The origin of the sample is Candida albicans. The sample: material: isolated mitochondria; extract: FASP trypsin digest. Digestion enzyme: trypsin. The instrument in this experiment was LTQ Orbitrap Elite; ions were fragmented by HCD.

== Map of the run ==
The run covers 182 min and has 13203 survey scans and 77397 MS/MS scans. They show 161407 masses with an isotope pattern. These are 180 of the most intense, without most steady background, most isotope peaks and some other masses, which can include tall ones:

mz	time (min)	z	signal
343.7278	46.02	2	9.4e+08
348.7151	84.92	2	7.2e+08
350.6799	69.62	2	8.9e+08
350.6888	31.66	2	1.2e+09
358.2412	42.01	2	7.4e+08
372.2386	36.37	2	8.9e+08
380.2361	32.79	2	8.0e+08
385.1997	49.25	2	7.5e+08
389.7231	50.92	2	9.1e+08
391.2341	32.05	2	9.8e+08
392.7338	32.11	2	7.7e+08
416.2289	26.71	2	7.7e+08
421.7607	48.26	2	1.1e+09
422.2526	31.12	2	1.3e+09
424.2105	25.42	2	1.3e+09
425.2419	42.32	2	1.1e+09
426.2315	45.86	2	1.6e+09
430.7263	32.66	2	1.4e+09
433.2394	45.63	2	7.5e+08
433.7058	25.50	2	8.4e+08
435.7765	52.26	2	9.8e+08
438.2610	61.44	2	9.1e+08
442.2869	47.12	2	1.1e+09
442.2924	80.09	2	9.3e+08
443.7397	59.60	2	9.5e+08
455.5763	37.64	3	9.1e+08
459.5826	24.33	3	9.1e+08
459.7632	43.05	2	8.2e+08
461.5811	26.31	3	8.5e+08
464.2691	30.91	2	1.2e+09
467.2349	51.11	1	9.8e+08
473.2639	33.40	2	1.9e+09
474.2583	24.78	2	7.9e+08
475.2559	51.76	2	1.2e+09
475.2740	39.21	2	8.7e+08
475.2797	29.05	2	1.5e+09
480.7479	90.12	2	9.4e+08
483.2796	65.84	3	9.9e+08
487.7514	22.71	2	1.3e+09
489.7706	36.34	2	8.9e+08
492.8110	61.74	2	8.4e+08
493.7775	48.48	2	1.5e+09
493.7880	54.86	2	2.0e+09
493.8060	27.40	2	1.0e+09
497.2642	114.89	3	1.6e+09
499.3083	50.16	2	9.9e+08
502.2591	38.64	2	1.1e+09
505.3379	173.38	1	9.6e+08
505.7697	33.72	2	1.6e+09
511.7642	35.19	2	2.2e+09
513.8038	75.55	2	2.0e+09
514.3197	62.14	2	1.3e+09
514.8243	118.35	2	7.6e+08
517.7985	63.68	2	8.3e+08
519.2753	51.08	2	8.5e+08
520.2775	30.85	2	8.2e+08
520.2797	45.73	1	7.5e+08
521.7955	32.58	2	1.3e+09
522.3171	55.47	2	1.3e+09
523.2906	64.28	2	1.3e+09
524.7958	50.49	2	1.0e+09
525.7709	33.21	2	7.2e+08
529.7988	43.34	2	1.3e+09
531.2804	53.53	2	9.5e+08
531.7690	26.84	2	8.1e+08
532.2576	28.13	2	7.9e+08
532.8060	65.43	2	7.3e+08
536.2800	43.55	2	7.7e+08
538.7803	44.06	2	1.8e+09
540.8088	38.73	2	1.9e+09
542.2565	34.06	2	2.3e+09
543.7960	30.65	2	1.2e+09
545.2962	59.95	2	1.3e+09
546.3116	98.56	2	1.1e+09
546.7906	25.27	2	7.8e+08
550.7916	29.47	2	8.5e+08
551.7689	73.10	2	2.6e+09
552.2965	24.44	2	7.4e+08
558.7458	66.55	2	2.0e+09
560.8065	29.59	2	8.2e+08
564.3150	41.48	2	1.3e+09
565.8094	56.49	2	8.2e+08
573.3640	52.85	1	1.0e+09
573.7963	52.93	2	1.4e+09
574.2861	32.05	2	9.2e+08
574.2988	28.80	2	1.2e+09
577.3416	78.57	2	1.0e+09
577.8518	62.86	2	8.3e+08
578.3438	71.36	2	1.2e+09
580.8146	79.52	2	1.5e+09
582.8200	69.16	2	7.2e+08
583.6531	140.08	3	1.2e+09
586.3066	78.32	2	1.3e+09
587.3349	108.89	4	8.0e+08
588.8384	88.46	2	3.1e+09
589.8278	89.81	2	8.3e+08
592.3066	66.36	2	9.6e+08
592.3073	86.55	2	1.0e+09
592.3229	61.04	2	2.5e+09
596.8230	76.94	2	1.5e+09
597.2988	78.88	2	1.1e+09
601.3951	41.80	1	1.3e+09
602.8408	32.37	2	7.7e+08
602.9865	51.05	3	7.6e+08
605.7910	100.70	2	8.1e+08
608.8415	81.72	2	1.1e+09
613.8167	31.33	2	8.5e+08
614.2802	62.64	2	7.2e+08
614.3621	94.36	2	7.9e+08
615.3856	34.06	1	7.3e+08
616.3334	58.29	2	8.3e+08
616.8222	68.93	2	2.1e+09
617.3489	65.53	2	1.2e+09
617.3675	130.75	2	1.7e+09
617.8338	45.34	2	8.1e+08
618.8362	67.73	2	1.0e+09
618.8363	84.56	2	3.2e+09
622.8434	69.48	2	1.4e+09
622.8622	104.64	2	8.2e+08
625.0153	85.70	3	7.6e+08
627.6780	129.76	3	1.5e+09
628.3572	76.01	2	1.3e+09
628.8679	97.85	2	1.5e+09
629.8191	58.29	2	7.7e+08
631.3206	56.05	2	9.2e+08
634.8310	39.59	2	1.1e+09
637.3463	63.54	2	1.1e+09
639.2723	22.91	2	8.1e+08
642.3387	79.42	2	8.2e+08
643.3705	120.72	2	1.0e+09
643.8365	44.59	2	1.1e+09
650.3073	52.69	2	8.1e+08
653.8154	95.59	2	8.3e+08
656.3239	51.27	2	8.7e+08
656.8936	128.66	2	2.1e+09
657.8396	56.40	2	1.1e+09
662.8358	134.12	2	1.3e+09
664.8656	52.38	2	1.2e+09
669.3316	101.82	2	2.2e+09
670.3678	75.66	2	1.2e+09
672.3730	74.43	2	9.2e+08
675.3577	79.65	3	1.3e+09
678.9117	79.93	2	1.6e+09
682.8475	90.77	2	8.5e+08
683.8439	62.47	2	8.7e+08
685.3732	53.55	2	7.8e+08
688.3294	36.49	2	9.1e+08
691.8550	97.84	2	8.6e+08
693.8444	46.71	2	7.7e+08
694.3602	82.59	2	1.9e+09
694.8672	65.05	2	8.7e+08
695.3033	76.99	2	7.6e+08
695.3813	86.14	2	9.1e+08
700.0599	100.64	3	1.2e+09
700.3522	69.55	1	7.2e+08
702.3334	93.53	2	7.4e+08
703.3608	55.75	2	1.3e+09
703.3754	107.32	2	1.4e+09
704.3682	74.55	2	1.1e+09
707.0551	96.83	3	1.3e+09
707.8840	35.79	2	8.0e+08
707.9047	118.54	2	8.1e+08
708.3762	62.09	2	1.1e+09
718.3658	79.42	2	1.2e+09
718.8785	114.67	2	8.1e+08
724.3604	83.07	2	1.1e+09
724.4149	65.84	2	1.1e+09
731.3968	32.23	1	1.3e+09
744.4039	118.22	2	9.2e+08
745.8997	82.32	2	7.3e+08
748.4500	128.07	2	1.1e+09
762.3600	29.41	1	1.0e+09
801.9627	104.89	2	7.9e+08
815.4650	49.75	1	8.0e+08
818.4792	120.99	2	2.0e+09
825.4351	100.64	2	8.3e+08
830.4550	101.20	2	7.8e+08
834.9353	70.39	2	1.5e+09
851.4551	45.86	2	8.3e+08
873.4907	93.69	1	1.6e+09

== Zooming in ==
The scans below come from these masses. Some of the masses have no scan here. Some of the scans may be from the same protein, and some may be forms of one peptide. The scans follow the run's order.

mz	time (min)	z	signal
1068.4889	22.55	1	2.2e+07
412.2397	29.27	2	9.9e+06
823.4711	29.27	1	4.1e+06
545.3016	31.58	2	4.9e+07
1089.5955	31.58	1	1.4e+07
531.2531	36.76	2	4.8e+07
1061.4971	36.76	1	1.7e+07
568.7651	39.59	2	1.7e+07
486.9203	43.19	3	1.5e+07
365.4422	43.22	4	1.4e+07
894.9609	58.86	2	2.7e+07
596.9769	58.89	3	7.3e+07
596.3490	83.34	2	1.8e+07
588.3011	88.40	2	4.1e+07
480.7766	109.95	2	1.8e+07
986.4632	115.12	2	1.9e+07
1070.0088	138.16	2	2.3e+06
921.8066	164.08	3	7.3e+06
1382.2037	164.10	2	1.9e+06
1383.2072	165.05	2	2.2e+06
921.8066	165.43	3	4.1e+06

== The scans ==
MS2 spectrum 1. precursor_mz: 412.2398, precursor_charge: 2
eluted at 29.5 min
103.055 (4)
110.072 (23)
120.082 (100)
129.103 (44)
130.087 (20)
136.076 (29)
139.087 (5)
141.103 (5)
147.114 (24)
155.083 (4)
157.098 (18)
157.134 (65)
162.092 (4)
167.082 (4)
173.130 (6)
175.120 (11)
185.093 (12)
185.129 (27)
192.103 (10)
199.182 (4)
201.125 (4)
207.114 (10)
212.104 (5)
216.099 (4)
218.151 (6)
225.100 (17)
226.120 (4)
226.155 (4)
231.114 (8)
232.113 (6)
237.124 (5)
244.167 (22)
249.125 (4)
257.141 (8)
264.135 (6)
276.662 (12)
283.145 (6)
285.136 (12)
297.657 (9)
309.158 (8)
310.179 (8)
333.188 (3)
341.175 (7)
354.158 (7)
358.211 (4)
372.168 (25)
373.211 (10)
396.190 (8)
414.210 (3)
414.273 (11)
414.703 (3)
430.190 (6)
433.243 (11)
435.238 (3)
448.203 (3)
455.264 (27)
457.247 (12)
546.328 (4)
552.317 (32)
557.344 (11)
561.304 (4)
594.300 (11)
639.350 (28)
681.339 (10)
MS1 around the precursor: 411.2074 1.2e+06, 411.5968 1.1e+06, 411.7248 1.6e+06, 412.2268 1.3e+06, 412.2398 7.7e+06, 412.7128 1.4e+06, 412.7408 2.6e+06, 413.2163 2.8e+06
Identified fragments:
ion	m/z
y1+ +K	147.11
y2+ +P	244.17
y3+ +N	358.21
y4+ +P	455.26
y5+ +P	552.32
y5++	276.66
y6+ +S	639.35
b2+ +AL	185.13
y1-H2O+	129.10
y1-NH3+	130.09
y2-H2O+	226.16
a2+	157.13
internal PPN	309.16
internal SPPN	396.19
Suggested sequence: ALSPPNPK
Posterior probability: 99%

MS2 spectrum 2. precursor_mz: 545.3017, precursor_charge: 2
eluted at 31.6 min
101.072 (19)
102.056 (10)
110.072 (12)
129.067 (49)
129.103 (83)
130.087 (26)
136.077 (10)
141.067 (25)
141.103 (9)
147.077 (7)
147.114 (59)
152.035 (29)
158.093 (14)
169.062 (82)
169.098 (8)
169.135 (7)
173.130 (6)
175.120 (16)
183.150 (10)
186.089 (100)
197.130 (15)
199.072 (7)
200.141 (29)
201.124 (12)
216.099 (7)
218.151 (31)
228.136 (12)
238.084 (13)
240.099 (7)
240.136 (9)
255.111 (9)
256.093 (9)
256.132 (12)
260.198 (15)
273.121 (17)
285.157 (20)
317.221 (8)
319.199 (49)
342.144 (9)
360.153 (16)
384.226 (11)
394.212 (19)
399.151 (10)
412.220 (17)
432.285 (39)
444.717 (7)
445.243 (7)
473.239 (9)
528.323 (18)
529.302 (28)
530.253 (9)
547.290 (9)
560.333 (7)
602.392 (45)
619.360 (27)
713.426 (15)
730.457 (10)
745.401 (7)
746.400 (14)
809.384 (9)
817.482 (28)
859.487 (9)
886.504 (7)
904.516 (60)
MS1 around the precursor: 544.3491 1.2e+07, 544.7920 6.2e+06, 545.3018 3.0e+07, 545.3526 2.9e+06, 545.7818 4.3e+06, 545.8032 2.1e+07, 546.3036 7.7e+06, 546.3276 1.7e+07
Identified fragments:
ion	m/z
y1+ +K	147.11
y2+ +A	218.15
y3+ +T	319.20
y4+ +L	432.29
y6+ +GI	602.39
y7+ +Q	730.46
y8+ +S	817.48
y9+ +S	904.52
b2+ +GQ	186.09
b3+ +S	273.12
b4+ +S	360.15
y1-H2O+	129.10
y1-NH3+	130.09
y2-H2O+	200.14
y2-NH3+	201.12
y7-NH3+	713.43
y9-H2O+	886.50
b2-NH3+	169.06
b3-H2O+	255.11
b3-NH3+	256.09
b4-H2O+	342.14
a2+	158.09
internal QS	216.10
Q immonium	101.07
Suggested sequence: GQSSQGILTAK
Posterior probability: 99%

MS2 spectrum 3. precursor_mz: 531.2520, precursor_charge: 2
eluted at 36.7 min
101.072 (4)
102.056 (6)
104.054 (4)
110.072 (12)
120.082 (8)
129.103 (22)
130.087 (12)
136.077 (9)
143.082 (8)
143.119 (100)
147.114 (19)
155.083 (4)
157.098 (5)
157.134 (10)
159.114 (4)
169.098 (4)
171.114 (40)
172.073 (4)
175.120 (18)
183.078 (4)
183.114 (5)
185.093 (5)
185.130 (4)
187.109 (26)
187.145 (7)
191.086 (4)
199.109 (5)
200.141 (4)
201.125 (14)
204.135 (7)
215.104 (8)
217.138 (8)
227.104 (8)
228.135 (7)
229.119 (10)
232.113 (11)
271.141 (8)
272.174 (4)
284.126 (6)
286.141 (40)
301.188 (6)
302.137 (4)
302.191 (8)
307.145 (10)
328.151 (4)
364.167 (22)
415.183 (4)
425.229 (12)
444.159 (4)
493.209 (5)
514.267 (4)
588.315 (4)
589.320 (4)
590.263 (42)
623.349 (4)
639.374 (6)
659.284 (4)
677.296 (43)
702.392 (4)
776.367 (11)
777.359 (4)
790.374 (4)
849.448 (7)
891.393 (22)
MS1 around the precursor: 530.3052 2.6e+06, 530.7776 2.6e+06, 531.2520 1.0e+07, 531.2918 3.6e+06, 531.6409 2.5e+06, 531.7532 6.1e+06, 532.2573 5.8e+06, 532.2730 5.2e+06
Identified fragments:
ion	m/z
y1+ +K	147.11
y2+ +C(+57.02)	307.15
y3+ +G	364.17
y4+ +E	493.21
y5+ +P	590.26
y6+ +S	677.30
y7+ +V	776.37
y8+ +D	891.39
b2+ +GL	171.11
b3+ +D	286.14
y1-H2O+	129.10
y1-NH3+	130.09
y6-H2O+	659.28
a2+	143.12
internal SP-CO	157.10
internal VS-CO	159.11
internal VS-H2O	169.10
internal SP	185.09
internal VS	187.11
internal PE-CO	199.11
internal LD-CO	201.13
internal DV	215.10
internal PE	227.10
internal LD	229.12
internal PEG	284.13
internal DVS	302.14
internal PEGC(+57.02)	444.16
E immonium	102.06
Suggested sequence: GLDVSPEGC(+57.02)K
Posterior probability: 99%

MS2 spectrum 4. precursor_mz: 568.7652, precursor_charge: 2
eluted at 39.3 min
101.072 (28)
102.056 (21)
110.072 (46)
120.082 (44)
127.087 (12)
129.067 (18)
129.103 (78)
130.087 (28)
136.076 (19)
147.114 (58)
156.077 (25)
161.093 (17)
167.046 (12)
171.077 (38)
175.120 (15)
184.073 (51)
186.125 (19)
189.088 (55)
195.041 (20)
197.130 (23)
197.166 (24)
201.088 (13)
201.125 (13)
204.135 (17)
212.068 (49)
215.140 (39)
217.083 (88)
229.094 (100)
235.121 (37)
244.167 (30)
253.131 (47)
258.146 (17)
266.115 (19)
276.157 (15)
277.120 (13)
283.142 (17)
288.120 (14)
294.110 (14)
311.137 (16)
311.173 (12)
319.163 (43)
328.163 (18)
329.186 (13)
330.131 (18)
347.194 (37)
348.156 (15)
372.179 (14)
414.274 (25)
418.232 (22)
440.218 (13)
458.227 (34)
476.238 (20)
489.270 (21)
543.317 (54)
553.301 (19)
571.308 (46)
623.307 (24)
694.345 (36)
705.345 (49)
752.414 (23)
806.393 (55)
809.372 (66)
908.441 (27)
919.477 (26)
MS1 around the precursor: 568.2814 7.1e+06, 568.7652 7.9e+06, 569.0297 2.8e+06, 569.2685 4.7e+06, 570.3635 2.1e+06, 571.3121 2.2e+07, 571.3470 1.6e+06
Identified fragments:
ion	m/z
y1+ +K	147.11
y2+ +E	276.16
y3+ +A	347.19
y4+ +E	476.24
y5+ +F	623.31
y6+ +A	694.35
y7+ +D	809.37
y8+ +V	908.44
b2+ +NN	229.09
b3+ +V	328.16
y1-H2O+	129.10
y1-NH3+	130.09
y2-H2O+	258.15
y3-H2O+	329.19
y4-H2O+	458.23
b2-NH3+	212.07
b3-NH3+	311.14
internal EAE	330.13
internal AFE	348.16
E immonium	102.06
F immonium	120.08
Suggested sequence: NNVDAFEAEK
Posterior probability: 99%
Likely interfering peptide: TDLTSEAVGDK, charge 2, m/z 568.28; its peaks: b2+ 217.08, y3+ 319.16, y4+ 418.23, y5+ 489.27, y7+ 705.35, y8+ 806.39, y9+ 919.48

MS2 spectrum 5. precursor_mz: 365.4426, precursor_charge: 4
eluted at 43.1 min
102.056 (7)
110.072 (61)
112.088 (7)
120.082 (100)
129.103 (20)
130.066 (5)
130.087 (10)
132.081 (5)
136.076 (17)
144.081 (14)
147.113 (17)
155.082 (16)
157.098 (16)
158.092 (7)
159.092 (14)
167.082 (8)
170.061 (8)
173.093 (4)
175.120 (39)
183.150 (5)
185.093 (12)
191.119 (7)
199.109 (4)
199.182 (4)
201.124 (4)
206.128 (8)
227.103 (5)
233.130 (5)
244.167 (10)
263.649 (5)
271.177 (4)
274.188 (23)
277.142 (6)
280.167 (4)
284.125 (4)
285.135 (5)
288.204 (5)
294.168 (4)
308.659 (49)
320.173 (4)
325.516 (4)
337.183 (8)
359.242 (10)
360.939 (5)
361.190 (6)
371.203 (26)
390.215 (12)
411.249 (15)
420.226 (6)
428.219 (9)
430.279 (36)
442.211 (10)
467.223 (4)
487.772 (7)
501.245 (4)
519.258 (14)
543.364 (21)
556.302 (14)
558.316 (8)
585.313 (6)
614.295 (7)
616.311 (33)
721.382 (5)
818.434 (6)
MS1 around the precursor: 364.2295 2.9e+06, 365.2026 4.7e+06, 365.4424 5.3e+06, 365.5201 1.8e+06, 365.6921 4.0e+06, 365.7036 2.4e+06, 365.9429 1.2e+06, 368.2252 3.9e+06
Identified fragments:
ion	m/z
y1+ +R	175.12
y2+ +V	274.19
y3+ +H	411.25
y3++	206.13
y4+ +F	558.32
y5+ +Y	721.38
y5++	361.19
y6+ +P	818.43
y7++ +R	487.77
y7+++	325.52
y8++ +H	556.30
y8+++	371.20
y9+++ +F	420.23
y1-NH3+	158.09
b7-H2O++	442.21
a1+	102.06
a2+	173.09
precursor-H2O++++	360.94
internal FH	285.14
internal HR	294.17
H immonium	110.07
R-NH3 immonium	112.09
F immonium	120.08
Y immonium	136.08
Suggested sequence: EAFHRPYFHVR
Posterior probability: 99%

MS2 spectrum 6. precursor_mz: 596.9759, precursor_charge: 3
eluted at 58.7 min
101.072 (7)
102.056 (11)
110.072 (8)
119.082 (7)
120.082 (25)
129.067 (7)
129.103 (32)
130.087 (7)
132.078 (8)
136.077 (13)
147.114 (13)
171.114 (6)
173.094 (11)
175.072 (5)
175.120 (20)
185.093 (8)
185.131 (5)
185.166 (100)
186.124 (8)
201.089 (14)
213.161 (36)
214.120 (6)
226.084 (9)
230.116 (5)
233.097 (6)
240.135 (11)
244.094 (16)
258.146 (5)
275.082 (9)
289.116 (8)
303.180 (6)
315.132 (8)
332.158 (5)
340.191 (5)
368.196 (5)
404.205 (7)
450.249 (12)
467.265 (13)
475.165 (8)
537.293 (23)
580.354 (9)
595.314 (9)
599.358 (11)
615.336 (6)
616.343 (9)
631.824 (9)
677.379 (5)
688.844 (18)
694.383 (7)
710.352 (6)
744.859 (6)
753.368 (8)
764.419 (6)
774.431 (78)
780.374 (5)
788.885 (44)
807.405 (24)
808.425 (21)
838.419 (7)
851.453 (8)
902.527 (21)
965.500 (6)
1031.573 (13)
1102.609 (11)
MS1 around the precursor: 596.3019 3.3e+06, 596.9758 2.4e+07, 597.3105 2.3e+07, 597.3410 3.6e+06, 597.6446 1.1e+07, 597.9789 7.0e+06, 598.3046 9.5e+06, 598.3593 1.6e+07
Identified fragments:
ion	m/z
y1+ +R	175.12
y2+ +Q	303.18
y3+ +F	450.25
y5+ +NI	677.38
y6+ +P	774.43
y7+ +K	902.53
y8+ +E	1031.57
y9+ +A	1102.61
y10++ +C(+57.02)	631.82
y11++ +N	688.84
y12++ +E	753.37
y13++ +A	788.89
y14++ +V	838.42
b2+ +LV	213.16
y12-NH3++	744.86
y13-NH3++	780.37
a2+	185.17
internal VA	171.11
internal AE-CO	173.09
internal AE	201.09
internal EN-H2O	226.08
internal EK-H2O	240.14
internal EN	244.09
internal EK	258.15
internal NC(+57.02)	275.08
internal AEN	315.13
internal AENC(+57.02)	475.17
Q immonium	101.07
E immonium	102.06
F immonium	120.08
Suggested sequence: LVAENC(+57.02)AEKPNIFQR
Posterior probability: 99%

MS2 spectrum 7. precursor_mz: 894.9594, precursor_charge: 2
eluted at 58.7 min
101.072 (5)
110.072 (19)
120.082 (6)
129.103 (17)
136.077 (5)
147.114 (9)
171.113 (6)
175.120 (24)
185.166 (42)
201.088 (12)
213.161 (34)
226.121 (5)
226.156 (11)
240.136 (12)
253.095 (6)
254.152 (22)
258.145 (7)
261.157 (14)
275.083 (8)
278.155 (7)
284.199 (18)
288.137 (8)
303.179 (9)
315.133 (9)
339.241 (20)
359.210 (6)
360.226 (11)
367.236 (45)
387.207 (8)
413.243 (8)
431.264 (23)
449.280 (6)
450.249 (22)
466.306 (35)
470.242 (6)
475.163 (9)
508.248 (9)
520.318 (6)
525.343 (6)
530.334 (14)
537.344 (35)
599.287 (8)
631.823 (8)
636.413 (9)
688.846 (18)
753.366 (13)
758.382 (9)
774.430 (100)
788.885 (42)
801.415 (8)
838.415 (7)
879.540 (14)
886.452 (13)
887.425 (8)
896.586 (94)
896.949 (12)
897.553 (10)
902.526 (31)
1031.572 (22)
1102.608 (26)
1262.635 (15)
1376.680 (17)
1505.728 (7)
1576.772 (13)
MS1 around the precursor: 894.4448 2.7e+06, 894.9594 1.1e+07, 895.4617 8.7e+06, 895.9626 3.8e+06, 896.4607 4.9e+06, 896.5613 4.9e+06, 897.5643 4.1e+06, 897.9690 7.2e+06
The same neutral mass as scan 6, in a different charge state and at about the same time. Shared peaks include that scan's y7+, y8+, y9+, y10++, y11++, y12++, y13++ and y14++.
Identified fragments:
ion	m/z
y1+ +R	175.12
y2+ +Q	303.18
y3+ +F	450.25
y6+ +PNI	774.43
y7+ +K	902.53
y8+ +E	1031.57
y9+ +A	1102.61
y10+ +C(+57.02)	1262.64
y10++	631.82
y11+ +N	1376.68
y11++	688.85
y12+ +E	1505.73
y12++	753.37
y13+ +A	1576.77
y13++	788.89
y14++ +V	838.42
b2+ +LV	213.16
b3+ +A	284.20
b4+ +E	413.24
b9++	508.25
a2+	185.17
precursor-NH3++	886.45
internal VA	171.11
internal AE	201.09
internal KP	226.16
internal EK-H2O	240.14
internal EK	258.15
internal NC(+57.02)	275.08
internal AEN	315.13
internal AENC(+57.02)	475.16
Q immonium	101.07
F immonium	120.08
Suggested sequence: LVAENC(+57.02)AEKPNIFQR
Posterior probability: 99%

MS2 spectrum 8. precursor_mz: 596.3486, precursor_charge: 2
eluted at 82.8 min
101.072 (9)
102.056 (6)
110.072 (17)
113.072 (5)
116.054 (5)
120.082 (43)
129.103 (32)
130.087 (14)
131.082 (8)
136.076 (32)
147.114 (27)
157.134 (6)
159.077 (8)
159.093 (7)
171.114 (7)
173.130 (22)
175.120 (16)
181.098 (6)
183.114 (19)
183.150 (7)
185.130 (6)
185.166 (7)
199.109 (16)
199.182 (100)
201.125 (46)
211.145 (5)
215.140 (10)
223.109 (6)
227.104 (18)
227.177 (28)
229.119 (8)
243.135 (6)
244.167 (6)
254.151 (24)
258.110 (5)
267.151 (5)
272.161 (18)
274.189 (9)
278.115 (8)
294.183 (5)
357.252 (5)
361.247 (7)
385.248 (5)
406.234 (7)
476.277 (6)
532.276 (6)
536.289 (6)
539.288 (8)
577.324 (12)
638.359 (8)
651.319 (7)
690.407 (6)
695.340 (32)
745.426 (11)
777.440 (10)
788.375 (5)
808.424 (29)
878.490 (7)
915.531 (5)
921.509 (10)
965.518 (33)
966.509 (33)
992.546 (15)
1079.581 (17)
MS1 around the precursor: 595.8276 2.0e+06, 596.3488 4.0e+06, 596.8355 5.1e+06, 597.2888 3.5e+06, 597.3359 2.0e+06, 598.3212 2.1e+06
Identified fragments:
ion	m/z
y1+ +K	147.11
y3+ +TL	361.25
y4+ +D	476.28
y5+ +T	577.32
y6+ +I	690.41
y7+ +S	777.44
y8+ +T	878.49
y9+ +S	965.52
b2+ +LL	227.18
y1-H2O+	129.10
y1-NH3+	130.09
a2+	199.18
Suggested sequence: LLSTSITDTLK
Posterior probability: 99%

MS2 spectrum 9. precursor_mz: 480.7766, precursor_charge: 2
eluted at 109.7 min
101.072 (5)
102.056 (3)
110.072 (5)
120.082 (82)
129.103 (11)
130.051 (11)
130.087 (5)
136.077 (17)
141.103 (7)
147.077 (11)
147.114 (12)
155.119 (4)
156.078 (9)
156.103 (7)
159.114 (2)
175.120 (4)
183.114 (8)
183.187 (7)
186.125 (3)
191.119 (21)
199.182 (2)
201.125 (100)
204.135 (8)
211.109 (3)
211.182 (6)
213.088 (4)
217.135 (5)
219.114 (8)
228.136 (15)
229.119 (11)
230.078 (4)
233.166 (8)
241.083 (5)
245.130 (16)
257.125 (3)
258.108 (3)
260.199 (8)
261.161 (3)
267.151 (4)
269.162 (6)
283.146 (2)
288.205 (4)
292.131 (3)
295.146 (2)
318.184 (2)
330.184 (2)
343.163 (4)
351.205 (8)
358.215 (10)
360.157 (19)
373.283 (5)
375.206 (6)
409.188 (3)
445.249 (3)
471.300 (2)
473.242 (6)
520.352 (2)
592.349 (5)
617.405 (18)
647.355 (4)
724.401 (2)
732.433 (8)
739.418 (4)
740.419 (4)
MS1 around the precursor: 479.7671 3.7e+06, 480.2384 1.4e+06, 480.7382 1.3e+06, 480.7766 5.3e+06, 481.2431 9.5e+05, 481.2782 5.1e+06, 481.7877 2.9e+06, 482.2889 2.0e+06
Identified fragments:
ion	m/z
y1+ +K	147.11
y2+ +L	260.20
y3+ +I	373.28
y4+ +F	520.35
y5+ +P	617.41
y6+ +D	732.43
b2+ +DI	229.12
y1-H2O+	129.10
y1-NH3+	130.09
b2-H2O+	211.11
a2+	201.13
internal DP	213.09
internal PF-CO	217.14
internal FI-CO	233.17
internal PF	245.13
internal FI	261.16
internal PFI	358.22
internal DPF	360.16
internal PFIL	471.30
internal IDPF	473.24
F immonium	120.08
Suggested sequence: DIDPFILK
Posterior probability: 99%

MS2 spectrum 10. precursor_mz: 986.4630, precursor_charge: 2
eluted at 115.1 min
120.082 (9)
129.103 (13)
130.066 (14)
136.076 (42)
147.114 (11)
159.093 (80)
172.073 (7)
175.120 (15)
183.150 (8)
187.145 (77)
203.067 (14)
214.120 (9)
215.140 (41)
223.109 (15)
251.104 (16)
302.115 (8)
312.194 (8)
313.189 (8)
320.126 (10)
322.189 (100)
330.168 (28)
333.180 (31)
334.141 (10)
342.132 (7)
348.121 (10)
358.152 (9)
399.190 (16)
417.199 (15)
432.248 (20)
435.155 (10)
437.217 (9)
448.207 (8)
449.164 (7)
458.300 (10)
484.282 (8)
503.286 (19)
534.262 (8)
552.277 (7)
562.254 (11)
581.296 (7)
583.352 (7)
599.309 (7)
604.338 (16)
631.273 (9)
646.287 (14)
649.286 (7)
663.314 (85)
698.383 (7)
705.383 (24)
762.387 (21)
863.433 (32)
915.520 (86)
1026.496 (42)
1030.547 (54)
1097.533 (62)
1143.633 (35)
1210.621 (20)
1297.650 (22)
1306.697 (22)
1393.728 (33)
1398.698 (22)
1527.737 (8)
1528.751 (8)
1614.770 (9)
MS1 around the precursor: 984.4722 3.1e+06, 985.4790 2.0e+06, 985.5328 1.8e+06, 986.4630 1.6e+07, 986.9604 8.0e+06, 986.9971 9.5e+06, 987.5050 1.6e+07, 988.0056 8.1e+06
Identified fragments:
ion	m/z
y1+ +R	175.12
y2+ +F	322.19
y3+ +D	437.22
y5+ +PE	663.31
y6+ +V	762.39
y7+ +T	863.43
y8+ +Y	1026.50
y9+ +A	1097.53
y10+ +I	1210.62
y11+ +S	1297.65
y12+ +T	1398.70
y13+ +E	1527.74
y14+ +S	1614.77
b2+ +GN	172.07
b3+ +W	358.15
y5-NH3+	646.29
internal PED	342.13
F immonium	120.08
Y immonium	136.08
W immonium	159.09
y13+ isotope	1528.75
Suggested sequence: GNWSETSIAYTVPEDFR
Posterior probability: 99%
Likely interfering peptide: TLDSYSYIDPITTAVGEK, charge 2, m/z 987.00; its peaks: y1+ 147.11, b2+ 215.14, b3+ 330.17, y3+ 333.18, b4+ 417.20, y4+ 432.25, y5+ 503.29, y7+ 705.38, y9+ 915.52, y10+ 1030.55, y11+ 1143.63, y12+ 1306.70, y13+ 1393.73

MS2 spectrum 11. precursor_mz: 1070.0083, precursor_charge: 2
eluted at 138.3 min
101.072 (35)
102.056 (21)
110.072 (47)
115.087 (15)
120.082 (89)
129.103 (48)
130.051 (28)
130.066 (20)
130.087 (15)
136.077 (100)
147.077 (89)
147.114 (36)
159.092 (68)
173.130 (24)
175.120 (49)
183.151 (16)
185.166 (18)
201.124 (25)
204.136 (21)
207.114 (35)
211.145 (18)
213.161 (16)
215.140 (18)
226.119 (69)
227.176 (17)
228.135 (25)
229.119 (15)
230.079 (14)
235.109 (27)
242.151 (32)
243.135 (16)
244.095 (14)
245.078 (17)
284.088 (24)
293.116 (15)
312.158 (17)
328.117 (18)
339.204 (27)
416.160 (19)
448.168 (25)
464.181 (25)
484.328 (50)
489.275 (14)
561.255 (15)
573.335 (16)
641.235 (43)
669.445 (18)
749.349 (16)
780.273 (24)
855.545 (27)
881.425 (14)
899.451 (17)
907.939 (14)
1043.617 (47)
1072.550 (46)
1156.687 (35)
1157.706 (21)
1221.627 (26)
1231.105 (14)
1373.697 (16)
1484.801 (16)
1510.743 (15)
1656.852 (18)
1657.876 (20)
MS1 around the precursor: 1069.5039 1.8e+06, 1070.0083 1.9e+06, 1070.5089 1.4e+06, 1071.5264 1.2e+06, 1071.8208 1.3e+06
Identified fragments:
ion	m/z
y1+ +Q	147.08
y4+ +EGD	448.17
y5+ +L	561.26
y8+ +PQL	899.45
b2+ +VI	213.16
y1-NH3+	130.05
y2-H2O+	244.10
y2-NH3+	245.08
a2+	185.17
internal PQL	339.20
internal YENG	464.18
Q immonium	101.07
E immonium	102.06
F immonium	120.08
Y immonium	136.08
Suggested sequence: VIYENGSVDDFPQLLEGDQ selected as M+1
Posterior probability: 75%

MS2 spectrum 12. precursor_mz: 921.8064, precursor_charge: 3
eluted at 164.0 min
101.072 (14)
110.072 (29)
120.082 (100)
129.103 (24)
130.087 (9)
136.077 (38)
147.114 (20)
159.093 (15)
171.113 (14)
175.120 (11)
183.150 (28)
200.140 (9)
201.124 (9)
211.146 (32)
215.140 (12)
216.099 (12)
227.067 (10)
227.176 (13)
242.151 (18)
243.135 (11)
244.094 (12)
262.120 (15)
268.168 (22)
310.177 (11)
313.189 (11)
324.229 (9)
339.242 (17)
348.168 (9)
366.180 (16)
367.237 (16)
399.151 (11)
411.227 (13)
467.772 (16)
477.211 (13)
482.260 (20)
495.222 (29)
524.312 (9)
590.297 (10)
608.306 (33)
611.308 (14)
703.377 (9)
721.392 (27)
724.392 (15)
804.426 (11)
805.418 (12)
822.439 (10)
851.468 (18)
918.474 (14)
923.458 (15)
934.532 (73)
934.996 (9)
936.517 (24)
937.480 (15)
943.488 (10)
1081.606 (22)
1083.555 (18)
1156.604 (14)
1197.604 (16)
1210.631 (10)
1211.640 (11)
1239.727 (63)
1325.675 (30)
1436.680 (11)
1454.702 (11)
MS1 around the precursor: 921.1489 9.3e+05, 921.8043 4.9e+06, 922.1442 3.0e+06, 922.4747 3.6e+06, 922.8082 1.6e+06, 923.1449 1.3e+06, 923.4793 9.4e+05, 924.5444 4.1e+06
Identified fragments:
ion	m/z
y1+ +K	147.11
y2+ +Y	310.18
y3+ +T	411.23
y4+ +A	482.26
y5+ +E	611.31
y6+ +L	724.39
y8+ +PL	934.53
y8++	467.77
y9+ +F	1081.61
y10+ +E	1210.63
y11+ +D	1325.68
b3+ +EVH	366.18
b4+ +E	495.22
b5+ +L	608.31
b6+ +L	721.39
b7+ +T	822.44
b9+ +NF	1083.56
b10+ +N	1197.60
y1-H2O+	129.10
y1-NH3+	130.09
b3-H2O+	348.17
b4-H2O+	477.21
b5-H2O+	590.30
b6-H2O+	703.38
b7-H2O+	804.43
b8-H2O+	918.47
a2+	201.12
internal PL-CO	183.15
internal PL	211.15
internal LT	215.14
internal TN	216.10
internal LL	227.18
internal LQ	242.15
internal EL	243.14
internal QD	244.09
internal NF	262.12
internal PLL	324.23
internal PLLEA	524.31
Q immonium	101.07
H immonium	110.07
F immonium	120.08
Y immonium	136.08
y10+ isotope	1211.64
Suggested sequence: EVHELLTNFNLQDEFPLLEATYK
Posterior probability: 99%

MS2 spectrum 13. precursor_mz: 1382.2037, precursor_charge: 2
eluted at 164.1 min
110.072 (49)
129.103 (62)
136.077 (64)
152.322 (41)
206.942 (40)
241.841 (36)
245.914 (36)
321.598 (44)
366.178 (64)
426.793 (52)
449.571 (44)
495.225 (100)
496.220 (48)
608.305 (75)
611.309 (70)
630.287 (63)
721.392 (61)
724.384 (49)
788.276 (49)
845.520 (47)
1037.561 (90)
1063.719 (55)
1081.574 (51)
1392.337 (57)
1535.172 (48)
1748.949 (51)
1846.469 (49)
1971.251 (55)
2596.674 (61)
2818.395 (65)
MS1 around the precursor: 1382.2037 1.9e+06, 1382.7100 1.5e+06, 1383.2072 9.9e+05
Same neutral mass as scan 12, in a different charge state and at about the same time. The peaks in common include scan 12's b3+, b4+, b5+, b6+, y5+ and y6+.
Identified fragments:
ion	m/z
y5+	611.31
y6+ +L	724.38
y9+ +FPL	1081.57
b3+ +EVH	366.18
b4+ +E	495.23
b5+ +L	608.31
b6+ +L	721.39
y1-H2O+	129.10
H immonium	110.07
Y immonium	136.08
Suggested sequence: EVHELLTNFNLQDEFPLLEATYK
Posterior probability: 90%

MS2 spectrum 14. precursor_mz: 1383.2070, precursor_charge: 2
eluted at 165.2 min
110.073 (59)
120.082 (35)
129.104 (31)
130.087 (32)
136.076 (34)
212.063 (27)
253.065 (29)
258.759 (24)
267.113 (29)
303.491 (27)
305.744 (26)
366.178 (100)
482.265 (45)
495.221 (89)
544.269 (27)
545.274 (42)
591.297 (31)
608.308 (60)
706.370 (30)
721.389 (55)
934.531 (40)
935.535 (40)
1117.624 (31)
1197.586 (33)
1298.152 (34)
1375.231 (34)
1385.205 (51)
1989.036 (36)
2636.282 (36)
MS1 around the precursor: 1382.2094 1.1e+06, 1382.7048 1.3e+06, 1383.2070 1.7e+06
Identified fragments:
ion	m/z
y4+	482.27
y8+	934.53
b3+ +EVH	366.18
b4+ +E	495.22
b5+ +L	608.31
b6+ +L	721.39
b10+	1197.59
y1-H2O+	129.10
y1-NH3+	130.09
y6-H2O+	706.37
H immonium	110.07
F immonium	120.08
Y immonium	136.08
y8+ isotope	935.54
Suggested sequence: EVHELLTNFNLQDEFPLLEATYK selected as M+2
Posterior probability: 90%

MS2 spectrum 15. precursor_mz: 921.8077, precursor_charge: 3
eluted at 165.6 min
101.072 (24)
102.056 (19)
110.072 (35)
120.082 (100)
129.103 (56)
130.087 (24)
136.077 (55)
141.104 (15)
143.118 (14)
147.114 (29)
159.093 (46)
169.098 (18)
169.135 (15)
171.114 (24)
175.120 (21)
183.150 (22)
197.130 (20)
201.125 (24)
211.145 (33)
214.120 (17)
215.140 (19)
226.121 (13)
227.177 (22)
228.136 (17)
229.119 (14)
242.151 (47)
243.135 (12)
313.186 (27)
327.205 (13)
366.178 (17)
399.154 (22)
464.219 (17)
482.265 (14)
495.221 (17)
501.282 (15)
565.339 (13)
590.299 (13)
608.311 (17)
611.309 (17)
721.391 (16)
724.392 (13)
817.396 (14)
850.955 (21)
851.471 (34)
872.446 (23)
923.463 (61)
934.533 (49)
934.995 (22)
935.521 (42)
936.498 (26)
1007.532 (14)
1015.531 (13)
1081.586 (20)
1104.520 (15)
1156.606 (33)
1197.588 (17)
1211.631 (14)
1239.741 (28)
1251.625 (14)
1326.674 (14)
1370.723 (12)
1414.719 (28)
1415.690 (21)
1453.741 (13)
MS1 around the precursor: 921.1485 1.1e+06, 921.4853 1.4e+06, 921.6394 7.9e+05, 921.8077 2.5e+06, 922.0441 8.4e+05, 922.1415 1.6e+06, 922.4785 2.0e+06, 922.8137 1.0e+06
Same precursor as scan 12, but 2 min later. Recurring here: that scan's b6+, b10+, y1+, y4+, y5+, y6+, y8+ and y9+.
Identified fragments:
ion	m/z
y1+ +K	147.11
y4+ +ATY	482.27
y5+ +E	611.31
y6+ +L	724.39
y8+ +PL	934.53
y9+ +F	1081.59
y12+ +QDE	1453.74
b2+ +EV	229.12
b3+ +H	366.18
b4+ +E	495.22
b5+ +L	608.31
b6+ +L	721.39
b8+ +TN	936.50
b10+ +FN	1197.59
y1-H2O+	129.10
y1-NH3+	130.09
b5-H2O+	590.30
a1+	102.06
a2+	201.13
Q immonium	101.07
H immonium	110.07
F immonium	120.08
Y immonium	136.08
Suggested sequence: EVHELLTNFNLQDEFPLLEATYK
Posterior probability: 99%

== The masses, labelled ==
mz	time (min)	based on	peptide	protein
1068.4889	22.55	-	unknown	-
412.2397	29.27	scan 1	ALSPPNPK	GPD2
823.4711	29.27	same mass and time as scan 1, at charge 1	ALSPPNPK	GPD2
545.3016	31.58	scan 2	GQSSQGILTAK	GPD2
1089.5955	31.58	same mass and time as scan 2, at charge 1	GQSSQGILTAK	GPD2
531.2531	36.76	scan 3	GLDVSPEGC(+57.02)K	GPD2
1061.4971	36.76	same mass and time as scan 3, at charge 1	GLDVSPEGC(+57.02)K	GPD2
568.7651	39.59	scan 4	NNVDAFEAEK	GPD2
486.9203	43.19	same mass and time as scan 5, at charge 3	EAFHRPYFHVR	GPD2
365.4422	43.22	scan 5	EAFHRPYFHVR	GPD2
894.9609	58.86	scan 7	LVAENC(+57.02)AEKPNIFQR	GPD2
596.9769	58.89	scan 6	LVAENC(+57.02)AEKPNIFQR	GPD2
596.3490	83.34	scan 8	LLSTSITDTLK	GPD2
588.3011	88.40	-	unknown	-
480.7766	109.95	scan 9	DIDPFILK	GPD2
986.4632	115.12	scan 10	GNWSETSIAYTVPEDFR	GPD2
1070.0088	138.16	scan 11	VIYENGSVDDFPQLLEGDQ selected as M+1 (uncertain)	GPD2, if the peptide is right
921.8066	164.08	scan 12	EVHELLTNFNLQDEFPLLEATYK	GPD2
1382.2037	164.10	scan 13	EVHELLTNFNLQDEFPLLEATYK	GPD2
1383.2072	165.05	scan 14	EVHELLTNFNLQDEFPLLEATYK selected as M+2	GPD2
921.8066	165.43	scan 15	EVHELLTNFNLQDEFPLLEATYK	GPD2

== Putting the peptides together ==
- Scans 1, 2, 3, 4, 5, 6, 7, 8, 9, 10, 12, 13, 14 and 15: 10 peptides of Glycerol-3-phosphate dehydrogenase [NAD(+)] 2 (GPD2, Q59W33). These scans cover residues 29-43, 130-150, 168-184, 189-207, 267-274, 305-314 and 319-352 of its 371 residues. Scan 11 may belong here too.